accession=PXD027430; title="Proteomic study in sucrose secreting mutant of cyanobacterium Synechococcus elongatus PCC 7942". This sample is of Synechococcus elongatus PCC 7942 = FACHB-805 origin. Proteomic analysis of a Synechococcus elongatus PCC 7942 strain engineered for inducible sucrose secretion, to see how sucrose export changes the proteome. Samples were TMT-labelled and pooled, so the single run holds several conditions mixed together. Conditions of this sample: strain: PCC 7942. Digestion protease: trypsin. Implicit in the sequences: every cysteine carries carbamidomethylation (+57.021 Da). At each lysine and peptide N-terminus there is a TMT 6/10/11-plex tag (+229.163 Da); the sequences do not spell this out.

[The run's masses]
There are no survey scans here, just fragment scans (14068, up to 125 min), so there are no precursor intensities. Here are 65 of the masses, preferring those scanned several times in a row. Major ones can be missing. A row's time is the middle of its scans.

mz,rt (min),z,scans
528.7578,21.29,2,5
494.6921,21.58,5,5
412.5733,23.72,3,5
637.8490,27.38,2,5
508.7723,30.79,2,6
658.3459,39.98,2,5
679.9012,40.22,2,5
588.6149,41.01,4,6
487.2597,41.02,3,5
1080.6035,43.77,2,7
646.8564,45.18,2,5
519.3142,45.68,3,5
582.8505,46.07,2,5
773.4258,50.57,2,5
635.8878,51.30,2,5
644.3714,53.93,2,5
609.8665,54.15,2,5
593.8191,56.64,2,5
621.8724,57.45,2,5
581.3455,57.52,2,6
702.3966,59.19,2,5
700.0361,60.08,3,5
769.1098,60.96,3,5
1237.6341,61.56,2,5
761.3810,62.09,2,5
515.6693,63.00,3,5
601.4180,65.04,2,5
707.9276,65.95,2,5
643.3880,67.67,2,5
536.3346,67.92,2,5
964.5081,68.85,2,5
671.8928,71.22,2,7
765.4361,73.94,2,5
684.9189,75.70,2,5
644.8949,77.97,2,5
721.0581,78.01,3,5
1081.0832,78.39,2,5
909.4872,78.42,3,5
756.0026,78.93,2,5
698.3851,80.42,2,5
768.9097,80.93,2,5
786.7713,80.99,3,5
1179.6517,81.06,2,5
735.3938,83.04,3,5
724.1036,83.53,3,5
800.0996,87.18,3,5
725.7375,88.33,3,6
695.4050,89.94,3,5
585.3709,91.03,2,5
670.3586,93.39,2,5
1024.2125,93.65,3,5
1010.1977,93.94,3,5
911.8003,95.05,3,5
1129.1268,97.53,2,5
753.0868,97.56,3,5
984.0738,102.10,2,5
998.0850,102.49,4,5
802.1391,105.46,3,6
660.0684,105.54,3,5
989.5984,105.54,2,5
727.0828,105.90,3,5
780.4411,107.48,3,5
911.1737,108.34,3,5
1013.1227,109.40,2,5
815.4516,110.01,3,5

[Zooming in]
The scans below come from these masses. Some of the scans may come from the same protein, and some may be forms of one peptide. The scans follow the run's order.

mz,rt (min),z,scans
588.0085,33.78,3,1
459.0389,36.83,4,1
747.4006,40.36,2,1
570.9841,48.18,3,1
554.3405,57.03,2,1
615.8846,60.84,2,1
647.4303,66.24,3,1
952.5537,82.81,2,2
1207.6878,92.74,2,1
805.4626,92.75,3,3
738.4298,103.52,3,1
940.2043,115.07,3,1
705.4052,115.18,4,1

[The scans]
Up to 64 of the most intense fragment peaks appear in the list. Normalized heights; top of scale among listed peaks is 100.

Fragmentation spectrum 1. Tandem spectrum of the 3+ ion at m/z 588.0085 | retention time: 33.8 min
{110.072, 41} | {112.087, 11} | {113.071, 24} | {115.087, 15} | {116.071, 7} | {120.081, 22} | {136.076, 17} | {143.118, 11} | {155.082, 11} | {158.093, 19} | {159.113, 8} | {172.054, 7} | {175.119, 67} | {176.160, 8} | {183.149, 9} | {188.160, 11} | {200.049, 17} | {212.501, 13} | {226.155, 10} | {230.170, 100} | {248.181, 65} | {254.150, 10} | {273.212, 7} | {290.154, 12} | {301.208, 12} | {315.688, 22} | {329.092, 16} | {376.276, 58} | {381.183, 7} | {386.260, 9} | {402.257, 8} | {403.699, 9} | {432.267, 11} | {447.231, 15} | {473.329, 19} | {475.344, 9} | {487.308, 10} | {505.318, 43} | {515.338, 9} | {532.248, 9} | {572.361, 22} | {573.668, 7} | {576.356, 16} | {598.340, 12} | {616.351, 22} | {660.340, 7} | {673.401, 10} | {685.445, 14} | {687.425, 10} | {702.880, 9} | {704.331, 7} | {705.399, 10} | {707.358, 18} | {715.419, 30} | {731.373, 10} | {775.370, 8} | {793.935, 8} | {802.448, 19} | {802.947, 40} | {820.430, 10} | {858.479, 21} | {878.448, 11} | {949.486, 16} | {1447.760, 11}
Candidate sequences:
- ATLGLTRDEAEK: 0.99
Marked peaks:
- cleaved tag, 230.170
- y1, 376.276
- y2, 505.318
- b4, 572.361
- y3, 576.356
- b5, 685.445
- b1, 301.208
- imm(R-NH3), 112.087
- y4, 705.399
- y5, 820.430
- y2-H2O, 487.308
- b3, 515.338
- b2, 402.257
- a1, 273.212

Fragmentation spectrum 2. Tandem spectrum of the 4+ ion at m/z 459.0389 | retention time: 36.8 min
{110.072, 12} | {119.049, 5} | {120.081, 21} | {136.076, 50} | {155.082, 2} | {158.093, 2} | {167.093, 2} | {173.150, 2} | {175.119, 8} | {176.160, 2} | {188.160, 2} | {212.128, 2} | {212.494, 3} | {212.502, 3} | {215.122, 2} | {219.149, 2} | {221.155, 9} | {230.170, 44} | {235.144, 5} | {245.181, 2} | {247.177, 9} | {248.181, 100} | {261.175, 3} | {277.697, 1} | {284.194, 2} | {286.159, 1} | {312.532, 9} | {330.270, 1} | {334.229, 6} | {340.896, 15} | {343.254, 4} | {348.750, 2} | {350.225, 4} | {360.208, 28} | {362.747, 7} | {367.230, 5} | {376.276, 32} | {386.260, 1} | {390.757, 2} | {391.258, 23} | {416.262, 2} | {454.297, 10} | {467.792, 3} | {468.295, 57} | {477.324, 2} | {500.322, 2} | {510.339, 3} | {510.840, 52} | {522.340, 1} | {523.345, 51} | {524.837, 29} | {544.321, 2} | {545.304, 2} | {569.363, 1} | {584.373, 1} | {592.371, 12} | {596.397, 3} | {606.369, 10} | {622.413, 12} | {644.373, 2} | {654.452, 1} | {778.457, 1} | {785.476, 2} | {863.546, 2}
Candidate sequences:
- HKGPGIYVFK: 0.99
Marked peaks:
- b5 2+, 468.295
- y2, 523.345
- imm(Y), 136.076
- cleaved tag, 230.170
- y1, 376.276
- b6 2+, 524.837
- b3 2+, 391.258
- imm(F), 120.081
- imm(H), 110.072
- y3, 622.413
- b7 2+, 606.369
- b5 3+, 312.532
- b2 2+, 362.747
- b1, 367.230
- b6 3+, 350.225
- b3 3+, 261.175
- y4, 785.476
- GP internal, 155.082
- KGPG internal, 569.363
Likely also present: IPVGHVEAGLR [z=3] - y1 175.119, y4 416.262, y5 545.304, b4 596.397, y6 644.373

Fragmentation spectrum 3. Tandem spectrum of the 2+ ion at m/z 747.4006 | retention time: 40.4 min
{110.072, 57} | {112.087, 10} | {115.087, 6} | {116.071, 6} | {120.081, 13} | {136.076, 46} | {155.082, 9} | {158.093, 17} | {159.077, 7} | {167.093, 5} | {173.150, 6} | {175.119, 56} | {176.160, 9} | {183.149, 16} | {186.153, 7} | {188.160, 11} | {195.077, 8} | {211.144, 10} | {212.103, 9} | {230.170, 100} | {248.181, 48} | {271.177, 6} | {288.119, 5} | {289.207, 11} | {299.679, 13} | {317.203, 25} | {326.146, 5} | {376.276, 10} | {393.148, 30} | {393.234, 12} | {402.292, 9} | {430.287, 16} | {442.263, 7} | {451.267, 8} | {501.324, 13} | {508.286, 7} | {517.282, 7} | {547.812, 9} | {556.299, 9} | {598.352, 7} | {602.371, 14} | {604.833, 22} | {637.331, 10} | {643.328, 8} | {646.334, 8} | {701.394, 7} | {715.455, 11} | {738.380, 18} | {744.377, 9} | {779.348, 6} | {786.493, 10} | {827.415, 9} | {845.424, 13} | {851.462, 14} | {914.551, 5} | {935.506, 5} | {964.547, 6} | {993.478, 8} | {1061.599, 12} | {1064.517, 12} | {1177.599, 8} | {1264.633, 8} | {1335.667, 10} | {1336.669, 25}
Candidate sequences:
- SLATLAQTCGSR: 0.99
Marked peaks:
- cleaved tag, 230.170
- y1, 175.119
- b1, 317.203
- y1-NH3, 158.093
- b2, 430.287
- b4, 602.371
- b3, 501.324
- y10, 1064.517
- b5, 715.455
- a1, 289.207
- b6, 786.493
- imm(R-NH3), 112.087
- a2, 402.292
- y11, 1177.599
- y9, 993.478
- y7, 779.348
- b7, 914.551

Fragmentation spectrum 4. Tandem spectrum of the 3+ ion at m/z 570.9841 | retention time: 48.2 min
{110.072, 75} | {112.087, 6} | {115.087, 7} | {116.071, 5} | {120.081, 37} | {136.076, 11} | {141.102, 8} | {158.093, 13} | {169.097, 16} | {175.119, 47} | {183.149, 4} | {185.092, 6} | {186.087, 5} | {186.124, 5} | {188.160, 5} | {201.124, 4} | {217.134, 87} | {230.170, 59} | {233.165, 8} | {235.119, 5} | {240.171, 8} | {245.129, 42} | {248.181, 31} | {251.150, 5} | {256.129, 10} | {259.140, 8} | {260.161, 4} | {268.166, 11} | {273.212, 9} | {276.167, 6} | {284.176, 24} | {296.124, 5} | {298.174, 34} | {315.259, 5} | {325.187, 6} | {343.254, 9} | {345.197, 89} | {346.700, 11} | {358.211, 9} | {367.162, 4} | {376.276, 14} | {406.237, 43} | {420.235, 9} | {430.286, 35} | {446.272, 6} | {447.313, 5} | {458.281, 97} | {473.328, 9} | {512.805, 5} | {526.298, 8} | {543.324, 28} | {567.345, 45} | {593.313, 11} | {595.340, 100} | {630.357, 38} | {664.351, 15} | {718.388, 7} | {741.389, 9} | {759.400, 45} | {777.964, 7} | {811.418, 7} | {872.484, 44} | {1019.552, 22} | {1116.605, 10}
Candidate sequences:
- DLHPFIESPAVTR: 0.99
Marked peaks:
- b3, 595.340
- b2, 458.281
- b1, 345.197
- PF-CO internal, 217.134
- imm(H), 110.072
- cleaved tag, 230.170
- y1, 175.119
- a3, 567.345
- y7, 759.400
- y8, 872.484
- PF internal, 245.129
- y6, 630.357
- imm(F), 120.081
- a2, 430.286
- b3 2+, 298.174
- y5, 543.324
- y9, 1019.552
- PA internal, 169.097
- y1-NH3, 158.093
- b4 2+, 346.700
- PAV internal, 268.166
- SPA internal, 256.129
- y10, 1116.605
- b5 2+, 420.235
- y3-NH3, 358.211
- y7-H2O, 741.389
- y5-NH3, 526.298
- PA-CO internal, 141.102
- y2-NH3, 259.140
- b11 2+, 718.388
- y4, 446.272
- imm(R-NH3), 112.087
- y2, 276.167
- SP internal, 185.092
- LH internal, 251.150
- HP internal, 235.119
- VT internal, 201.124

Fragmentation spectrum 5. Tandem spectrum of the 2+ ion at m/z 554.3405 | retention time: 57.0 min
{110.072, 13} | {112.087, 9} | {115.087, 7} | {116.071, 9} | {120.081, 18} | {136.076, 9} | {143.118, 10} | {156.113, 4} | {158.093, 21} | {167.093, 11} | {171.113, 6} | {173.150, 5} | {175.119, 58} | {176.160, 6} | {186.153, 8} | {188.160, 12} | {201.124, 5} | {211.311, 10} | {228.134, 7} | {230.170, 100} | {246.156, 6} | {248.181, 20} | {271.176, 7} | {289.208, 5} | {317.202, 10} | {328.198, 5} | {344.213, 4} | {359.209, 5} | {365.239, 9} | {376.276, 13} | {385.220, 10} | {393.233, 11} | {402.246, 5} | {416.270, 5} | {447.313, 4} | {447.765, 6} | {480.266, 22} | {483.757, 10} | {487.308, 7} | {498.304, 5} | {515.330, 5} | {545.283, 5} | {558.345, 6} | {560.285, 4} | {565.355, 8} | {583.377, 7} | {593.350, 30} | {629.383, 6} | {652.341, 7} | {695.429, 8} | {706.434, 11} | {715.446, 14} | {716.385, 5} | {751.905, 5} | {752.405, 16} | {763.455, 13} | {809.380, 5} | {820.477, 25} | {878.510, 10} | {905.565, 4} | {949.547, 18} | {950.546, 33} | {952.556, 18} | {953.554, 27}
Candidate sequences:
- YSLLGGLR: 0.99
Marked peaks:
- cleaved tag, 230.170
- y1, 175.119
- b3, 593.350
- b6, 820.477
- b2, 480.266
- y1-NH3, 158.093
- y7, 715.446
- b5, 763.455
- b4, 706.434
- b1, 393.233
- y4-NH3, 385.220
- imm(Y), 136.076
- imm(R-NH3), 112.087
- a1, 365.239
- a3, 565.355
- y2-NH3, 271.176
- LGG internal, 228.134
- y4, 402.246
- y3-NH3, 328.198
- y5, 515.330
- y5-NH3, 498.304

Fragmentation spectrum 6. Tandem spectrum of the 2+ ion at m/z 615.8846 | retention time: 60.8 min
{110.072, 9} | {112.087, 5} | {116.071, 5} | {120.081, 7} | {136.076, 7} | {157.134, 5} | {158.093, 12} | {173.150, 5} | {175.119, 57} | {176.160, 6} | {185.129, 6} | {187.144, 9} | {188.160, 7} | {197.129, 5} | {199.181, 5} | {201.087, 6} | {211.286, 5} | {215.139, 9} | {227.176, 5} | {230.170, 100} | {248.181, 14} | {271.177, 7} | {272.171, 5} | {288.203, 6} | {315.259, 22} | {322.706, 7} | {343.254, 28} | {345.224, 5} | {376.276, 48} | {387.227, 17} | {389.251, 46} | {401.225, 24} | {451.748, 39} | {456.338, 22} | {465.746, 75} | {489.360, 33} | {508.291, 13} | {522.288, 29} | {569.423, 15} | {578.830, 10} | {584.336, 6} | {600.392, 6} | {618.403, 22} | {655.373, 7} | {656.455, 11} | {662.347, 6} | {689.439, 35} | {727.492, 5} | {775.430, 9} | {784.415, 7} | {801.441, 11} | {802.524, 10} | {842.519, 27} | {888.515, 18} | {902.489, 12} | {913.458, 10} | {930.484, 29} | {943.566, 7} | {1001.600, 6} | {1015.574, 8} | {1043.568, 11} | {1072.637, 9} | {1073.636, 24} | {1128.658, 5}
Candidate sequences:
- ILLSADTLR: 0.99
Marked peaks:
- cleaved tag, 230.170
- y1, 175.119
- y3, 389.251
- b1, 343.254
- b6, 842.519
- a1, 315.259
- b2, 456.338
- y8, 888.515
- b3, 569.423
- y1-NH3, 158.093
- b4, 656.455
- y7, 775.430
- b7, 943.566
- y2-NH3, 271.177
- y6, 662.347
- y2, 288.203
- imm(R-NH3), 112.087
- b5, 727.492
Likely also present: RSQAEELLAELK [z=3] - y1 376.276, y2 489.360, y3 618.403, y4 689.439, b5 801.441, y5 802.524, b6 930.484, b7 1043.568

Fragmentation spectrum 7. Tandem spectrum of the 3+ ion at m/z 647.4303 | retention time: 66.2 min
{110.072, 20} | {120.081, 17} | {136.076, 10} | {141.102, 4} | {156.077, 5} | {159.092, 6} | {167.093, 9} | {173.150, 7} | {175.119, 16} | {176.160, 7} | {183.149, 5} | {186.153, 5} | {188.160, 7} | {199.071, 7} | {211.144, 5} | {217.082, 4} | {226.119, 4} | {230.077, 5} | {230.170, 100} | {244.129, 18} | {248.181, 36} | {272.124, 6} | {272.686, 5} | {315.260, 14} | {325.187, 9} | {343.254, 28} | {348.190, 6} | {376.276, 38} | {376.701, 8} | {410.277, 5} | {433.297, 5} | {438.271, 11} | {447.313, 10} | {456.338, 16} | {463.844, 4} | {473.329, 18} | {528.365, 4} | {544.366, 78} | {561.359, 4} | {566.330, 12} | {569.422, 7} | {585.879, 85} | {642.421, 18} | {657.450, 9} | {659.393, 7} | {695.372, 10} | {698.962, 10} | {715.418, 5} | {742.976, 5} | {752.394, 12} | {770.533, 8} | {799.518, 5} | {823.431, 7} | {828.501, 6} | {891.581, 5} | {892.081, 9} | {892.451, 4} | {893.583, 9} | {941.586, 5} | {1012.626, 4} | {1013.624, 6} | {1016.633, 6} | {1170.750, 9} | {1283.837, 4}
Candidate sequences:
- LILKEDIIPAK: 0.99
Marked peaks:
- cleaved tag, 230.170
- b6 2+, 585.879
- y3, 544.366
- y1, 376.276
- b1, 343.254
- b7 2+, 642.421
- b2, 456.338
- a1, 315.260
- b8 2+, 698.962
- y2, 447.313
- b6, 1170.750
- y4, 657.450
- y5, 770.533
- b3, 569.422
- IP internal, 211.144
- IP-CO internal, 183.149
- y9 2+, 742.976
- y10 2+, 799.518
- LKED internal, 715.418
- y3 2+, 272.686
- b5 2+, 528.365
- b4 2+, 463.844
- b7, 1283.837

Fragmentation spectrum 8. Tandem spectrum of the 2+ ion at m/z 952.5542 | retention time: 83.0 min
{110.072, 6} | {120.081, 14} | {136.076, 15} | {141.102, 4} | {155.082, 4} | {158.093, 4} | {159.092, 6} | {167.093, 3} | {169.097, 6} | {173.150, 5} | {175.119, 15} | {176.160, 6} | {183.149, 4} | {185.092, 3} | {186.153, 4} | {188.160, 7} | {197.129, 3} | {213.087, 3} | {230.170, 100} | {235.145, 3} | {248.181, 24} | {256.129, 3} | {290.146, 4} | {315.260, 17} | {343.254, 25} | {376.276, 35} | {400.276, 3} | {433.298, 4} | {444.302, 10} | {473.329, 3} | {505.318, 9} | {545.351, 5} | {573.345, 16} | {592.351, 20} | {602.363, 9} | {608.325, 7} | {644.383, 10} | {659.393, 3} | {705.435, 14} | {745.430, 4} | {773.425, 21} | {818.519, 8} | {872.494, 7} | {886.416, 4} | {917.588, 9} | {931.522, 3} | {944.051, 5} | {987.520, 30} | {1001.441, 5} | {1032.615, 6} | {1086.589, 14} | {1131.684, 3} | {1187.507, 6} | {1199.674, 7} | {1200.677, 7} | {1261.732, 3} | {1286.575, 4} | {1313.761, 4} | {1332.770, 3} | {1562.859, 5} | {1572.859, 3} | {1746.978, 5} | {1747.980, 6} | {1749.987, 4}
Candidate sequences:
- LTEAEVDVILSEK: 0.99
Marked peaks:
- cleaved tag, 230.170
- y1, 376.276
- b7, 987.520
- b1, 343.254
- b5, 773.425
- y3, 592.351
- a1, 315.260
- b3, 573.345
- y4, 705.435
- b8, 1086.589
- b4, 644.383
- b2, 444.302
- y2, 505.318
- y6, 917.588
- y5, 818.519
- b9 iso1, 1200.677
- b6, 872.494
- b9, 1199.674
- y7, 1032.615
- a3, 545.351
- a5, 745.430
- y10-H2O, 1313.761
- y8, 1131.684

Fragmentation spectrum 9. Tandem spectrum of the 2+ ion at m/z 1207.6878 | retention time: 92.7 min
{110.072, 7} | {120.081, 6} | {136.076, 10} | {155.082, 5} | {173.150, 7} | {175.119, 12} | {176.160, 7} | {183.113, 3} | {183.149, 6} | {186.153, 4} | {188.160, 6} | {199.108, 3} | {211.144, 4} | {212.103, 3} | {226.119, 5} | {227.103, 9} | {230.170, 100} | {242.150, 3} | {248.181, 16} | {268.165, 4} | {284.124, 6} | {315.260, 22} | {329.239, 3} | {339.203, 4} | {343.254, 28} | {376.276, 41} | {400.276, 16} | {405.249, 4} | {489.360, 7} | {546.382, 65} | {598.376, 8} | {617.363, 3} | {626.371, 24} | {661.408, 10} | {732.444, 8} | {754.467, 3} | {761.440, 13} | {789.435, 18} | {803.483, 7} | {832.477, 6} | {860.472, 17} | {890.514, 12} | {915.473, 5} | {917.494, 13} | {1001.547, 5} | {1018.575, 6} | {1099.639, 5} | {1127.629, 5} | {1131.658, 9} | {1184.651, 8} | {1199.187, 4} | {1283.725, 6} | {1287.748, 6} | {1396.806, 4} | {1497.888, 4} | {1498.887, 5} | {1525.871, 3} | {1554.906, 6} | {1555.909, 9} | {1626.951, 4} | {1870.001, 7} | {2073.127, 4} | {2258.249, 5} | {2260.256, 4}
Candidate sequences:
- IGPEYAGPLGVLQSAADGLK: 0.99
Marked peaks:
- cleaved tag, 230.170
- y3, 546.382
- y1, 376.276
- b1, 343.254
- b4, 626.371
- a1, 315.260
- b5, 789.435
- b6, 860.472
- b2, 400.276
- b7, 917.494
- a5, 761.440
- y7, 890.514
- y4, 661.408
- imm(Y), 136.076
- y9, 1131.658
- PE internal, 227.103
- y14 iso1, 1555.909
- y5, 732.444
- a4, 598.376
- b10, 1184.651
- y2, 489.360
- y6, 803.483
- a6, 832.477
- y14, 1554.906
- GPE internal, 284.124
- b11, 1283.725
- y8, 1018.575
- PL-CO internal, 183.149
- y11, 1287.748
- GP internal, 155.082
- y13 iso1, 1498.887
- AGP internal, 226.119
- b9, 1127.629
- a9, 1099.639
- y8-NH3, 1001.547
- b12, 1396.806
- y13, 1497.888
- AGPL internal, 339.203
- PL internal, 211.144
- GPL internal, 268.165
- PE-CO internal, 199.108
- LQ internal, 242.150

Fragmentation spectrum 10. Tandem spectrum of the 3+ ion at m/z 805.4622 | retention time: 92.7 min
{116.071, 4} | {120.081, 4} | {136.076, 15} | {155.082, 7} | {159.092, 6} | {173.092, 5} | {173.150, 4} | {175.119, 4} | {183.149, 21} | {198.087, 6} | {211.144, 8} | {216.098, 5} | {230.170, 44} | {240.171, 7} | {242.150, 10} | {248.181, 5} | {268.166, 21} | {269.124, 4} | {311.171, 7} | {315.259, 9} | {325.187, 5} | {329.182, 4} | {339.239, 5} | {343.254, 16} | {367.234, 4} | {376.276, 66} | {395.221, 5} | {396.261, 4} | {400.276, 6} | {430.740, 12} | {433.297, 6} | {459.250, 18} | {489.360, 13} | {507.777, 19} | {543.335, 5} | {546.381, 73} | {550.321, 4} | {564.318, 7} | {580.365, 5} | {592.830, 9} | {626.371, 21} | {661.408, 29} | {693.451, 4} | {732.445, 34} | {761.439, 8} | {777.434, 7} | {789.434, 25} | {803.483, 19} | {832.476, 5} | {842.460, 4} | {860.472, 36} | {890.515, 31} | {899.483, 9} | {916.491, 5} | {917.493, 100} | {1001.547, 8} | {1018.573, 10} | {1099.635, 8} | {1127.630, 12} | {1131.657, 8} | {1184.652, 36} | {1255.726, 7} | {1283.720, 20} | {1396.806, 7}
The same neutral mass as scan 9, at another charge and at about the same time. Recurring here: scan 9's y2, y3, y4, y5, y6, y7, y8 and y9.
Candidate sequences:
- IGPEYAGPLGVLQSAADGLK: 0.99
Marked peaks:
- b7, 917.493
- y3, 546.381
- y1, 376.276
- cleaved tag, 230.170
- b6, 860.472
- b10, 1184.652
- y5, 732.445
- y7, 890.515
- y4, 661.408
- b5, 789.434
- PL-CO internal, 183.149
- b4, 626.371
- GPL internal, 268.166
- b11, 1283.720
- y6, 803.483
- b1, 343.254
- imm(Y), 136.076
- y2, 489.360
- b9, 1127.630
- LQ internal, 242.150
- y8, 1018.573
- a1, 315.259
- b7-H2O, 899.483
- y9, 1131.657
- a5, 761.439
- a9, 1099.635
- PL internal, 211.144
- y8-NH3, 1001.547
- LQS-H2O internal, 311.171
- b12, 1396.806
- GP internal, 155.082
- a11, 1255.726
- QS-H2O internal, 198.087
- b2, 400.276
- GPLG internal, 325.187
- a6, 832.476
- QS internal, 216.098
- PLGV internal, 367.234
- b6-H2O, 842.460
- LQS internal, 329.182

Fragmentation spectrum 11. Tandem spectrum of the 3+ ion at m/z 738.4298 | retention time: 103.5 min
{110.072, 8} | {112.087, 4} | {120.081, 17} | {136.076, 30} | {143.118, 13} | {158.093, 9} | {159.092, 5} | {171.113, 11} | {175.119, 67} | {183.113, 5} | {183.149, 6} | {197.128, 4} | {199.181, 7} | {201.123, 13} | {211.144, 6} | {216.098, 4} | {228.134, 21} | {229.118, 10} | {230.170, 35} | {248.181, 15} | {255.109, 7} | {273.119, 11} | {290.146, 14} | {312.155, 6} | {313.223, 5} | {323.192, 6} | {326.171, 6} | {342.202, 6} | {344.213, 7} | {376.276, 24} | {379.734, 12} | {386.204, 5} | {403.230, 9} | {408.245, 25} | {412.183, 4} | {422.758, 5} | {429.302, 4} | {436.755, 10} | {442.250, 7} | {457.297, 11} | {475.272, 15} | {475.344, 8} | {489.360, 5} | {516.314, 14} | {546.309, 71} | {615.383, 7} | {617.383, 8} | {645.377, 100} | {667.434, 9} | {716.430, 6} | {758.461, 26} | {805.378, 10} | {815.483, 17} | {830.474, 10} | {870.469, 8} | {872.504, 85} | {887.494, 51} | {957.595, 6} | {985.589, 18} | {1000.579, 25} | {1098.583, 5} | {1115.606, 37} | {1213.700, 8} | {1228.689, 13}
Candidate sequences:
- SSAAVLGGLIDIGNTVLLDR: 0.99
Marked peaks:
- b5, 645.377
- b8, 872.504
- b4, 546.309
- y1, 175.119
- y8, 887.494
- y10, 1115.606
- cleaved tag, 230.170
- b6, 758.461
- y9, 1000.579
- LGG internal, 228.134
- b9, 985.589
- b7, 815.483
- b3, 475.272
- y4, 516.314
- y2, 290.146
- y11, 1228.689
- TV internal, 201.123
- AV-CO internal, 143.118
- AV internal, 171.113
- y2-NH3, 273.119
- ID internal, 229.118
- y7, 830.474
- y3, 403.230
- y1-NH3, 158.093
- a5, 617.383
- y8-NH3, 870.469
- b11, 1213.700
- y5, 615.383
- LID internal, 342.202
- y6, 716.430
- a9, 957.595
- y10-NH3, 1098.583
- y3-NH3, 386.204
- TV-H2O internal, 183.113
- NT internal, 216.098
- imm(R-NH3), 112.087

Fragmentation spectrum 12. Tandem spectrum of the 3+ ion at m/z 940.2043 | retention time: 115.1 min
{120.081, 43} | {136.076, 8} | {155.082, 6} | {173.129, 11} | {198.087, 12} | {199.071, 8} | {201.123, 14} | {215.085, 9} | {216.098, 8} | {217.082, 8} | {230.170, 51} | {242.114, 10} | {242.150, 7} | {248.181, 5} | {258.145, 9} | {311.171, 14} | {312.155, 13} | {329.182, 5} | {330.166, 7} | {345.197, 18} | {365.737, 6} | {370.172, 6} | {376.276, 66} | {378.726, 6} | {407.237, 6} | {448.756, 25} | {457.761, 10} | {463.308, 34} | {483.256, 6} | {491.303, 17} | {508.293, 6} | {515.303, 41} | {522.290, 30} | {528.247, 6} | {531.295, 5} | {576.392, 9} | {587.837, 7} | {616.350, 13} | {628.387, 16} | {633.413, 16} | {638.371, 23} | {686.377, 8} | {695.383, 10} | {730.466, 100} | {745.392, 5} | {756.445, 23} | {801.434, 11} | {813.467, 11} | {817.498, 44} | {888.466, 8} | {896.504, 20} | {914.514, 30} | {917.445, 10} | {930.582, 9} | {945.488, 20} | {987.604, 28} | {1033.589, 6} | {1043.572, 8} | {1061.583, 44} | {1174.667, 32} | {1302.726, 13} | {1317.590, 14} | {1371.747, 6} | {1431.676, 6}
Candidate sequences:
- GIDLQGTFIQSLESLGLSPGLSK: 0.99
Marked peaks:
- y5, 730.466
- y1, 376.276
- cleaved tag, 230.170
- b8, 1061.583
- y6, 817.498
- imm(F), 120.081
- b3, 515.303
- y2, 463.308
- b9, 1174.667
- b7, 914.514
- y8, 987.604
- b5, 756.445
- b7-H2O, 896.504
- y4, 633.413
- b4, 628.387
- SL internal, 201.123
- IQS-H2O internal, 311.171
- b10, 1302.726
- SLE-H2O internal, 312.155
- QS-H2O internal, 198.087
- b6, 813.467
- SL-CO internal, 173.129
- SPG internal, 242.114
- SLG internal, 258.145
- y3, 576.392
- y7, 930.582
- ES internal, 217.082
- b8-H2O, 1043.572
- QS internal, 216.098
- ES-H2O internal, 199.071
- SLE internal, 330.166
- LQ internal, 242.150
- a8, 1033.589
- y5 2+, 365.737
- b11-H2O, 1371.747
- PG internal, 155.082
- IQS internal, 329.182

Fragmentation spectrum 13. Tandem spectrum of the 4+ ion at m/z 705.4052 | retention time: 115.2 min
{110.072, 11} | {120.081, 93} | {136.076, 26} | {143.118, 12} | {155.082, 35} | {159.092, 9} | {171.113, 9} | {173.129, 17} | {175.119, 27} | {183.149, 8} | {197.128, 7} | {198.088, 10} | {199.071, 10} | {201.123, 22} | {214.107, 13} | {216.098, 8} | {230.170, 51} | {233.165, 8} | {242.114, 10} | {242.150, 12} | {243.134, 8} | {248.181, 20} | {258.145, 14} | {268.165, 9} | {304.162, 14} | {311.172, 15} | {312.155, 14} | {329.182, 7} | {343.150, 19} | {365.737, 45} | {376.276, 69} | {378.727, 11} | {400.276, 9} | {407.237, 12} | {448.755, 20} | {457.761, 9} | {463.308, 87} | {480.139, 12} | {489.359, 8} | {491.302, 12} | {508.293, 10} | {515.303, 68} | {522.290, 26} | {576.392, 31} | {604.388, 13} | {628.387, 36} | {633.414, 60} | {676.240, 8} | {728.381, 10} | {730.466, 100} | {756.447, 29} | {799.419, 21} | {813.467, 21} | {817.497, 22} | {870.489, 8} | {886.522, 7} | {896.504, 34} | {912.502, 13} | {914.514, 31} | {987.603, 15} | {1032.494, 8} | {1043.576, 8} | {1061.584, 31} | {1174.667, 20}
Same neutral mass as scan 12, at another charge and at about the same time. The peaks in common include scan 12's y1, y2, y3, y4, y5, y5 2+, y6 and y8.
Candidate sequences:
- GIDLQGTFIQSLESLGLSPGLSK: 0.99
Marked peaks:
- y5, 730.466
- imm(F), 120.081
- y2, 463.308
- y1, 376.276
- b3, 515.303
- y4, 633.414
- cleaved tag, 230.170
- y5 2+, 365.737
- b4, 628.387
- PG internal, 155.082
- b7-H2O, 896.504
- b7, 914.514
- b8, 1061.584
- y3, 576.392
- b5, 756.447
- y6, 817.497
- SL internal, 201.123
- b6, 813.467
- b9, 1174.667
- SL-CO internal, 173.129
- y8, 987.603
- IQS-H2O internal, 311.172
- SLG internal, 258.145
- LQ internal, 242.150
- LG-CO internal, 143.118
- QS-H2O internal, 198.088
- SPG internal, 242.114
- b2, 400.276
- PGL internal, 268.165
- LG internal, 171.113
- QS internal, 216.098
- LE internal, 243.134
- b8-H2O, 1043.576
- IQS internal, 329.182
- a7, 886.522

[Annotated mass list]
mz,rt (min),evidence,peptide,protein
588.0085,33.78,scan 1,ATLGLTRDEAEK,Uncharacterized AAA domain-containing protein ycf46 (Q31R70)
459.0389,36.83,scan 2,HKGPGIYVFK,Uncharacterized AAA domain-containing protein ycf46 (Q31R70)
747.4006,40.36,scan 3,SLATLAQTCGSR,Uncharacterized AAA domain-containing protein ycf46 (Q31R70)
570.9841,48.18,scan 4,DLHPFIESPAVTR,Uncharacterized AAA domain-containing protein ycf46 (Q31R70)
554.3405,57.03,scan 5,YSLLGGLR,ndhA
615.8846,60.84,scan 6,ILLSADTLR,Uncharacterized protein (Q31R65)
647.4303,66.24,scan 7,LILKEDIIPAK,ndhA
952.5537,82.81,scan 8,LTEAEVDVILSEK,Uncharacterized AAA domain-containing protein ycf46 (Q31R70)
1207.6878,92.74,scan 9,IGPEYAGPLGVLQSAADGLK,ndhA
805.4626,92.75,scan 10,IGPEYAGPLGVLQSAADGLK,ndhA
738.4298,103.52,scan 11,SSAAVLGGLIDIGNTVLLDR,Uncharacterized protein (Q31R65)
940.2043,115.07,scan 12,GIDLQGTFIQSLESLGLSPGLSK,ndhA
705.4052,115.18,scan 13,GIDLQGTFIQSLESLGLSPGLSK,ndhA

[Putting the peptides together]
- Scans 1, 2, 3, 4 and 8: 5 peptides of Uncharacterized AAA domain-containing protein ycf46 (Synpcc7942_0417, Q31R70). These scans cover residues 29-40, 78-100, 173-184 and 196-208 of its 502 residues.
- Scans 5, 7, 9, 10, 12 and 13: 4 peptides of NAD(P)H-quinone oxidoreductase subunit 1 (ndhA, Q31NJ6). These scans cover residues 4-26, 63-93 and 157-164 of its 372 residues.
- Scans 6 and 11: 2 peptides of Uncharacterized protein (Synpcc7942_0422, Q31R65). These scans cover residues 135-143 and 313-332 of its 380 residues.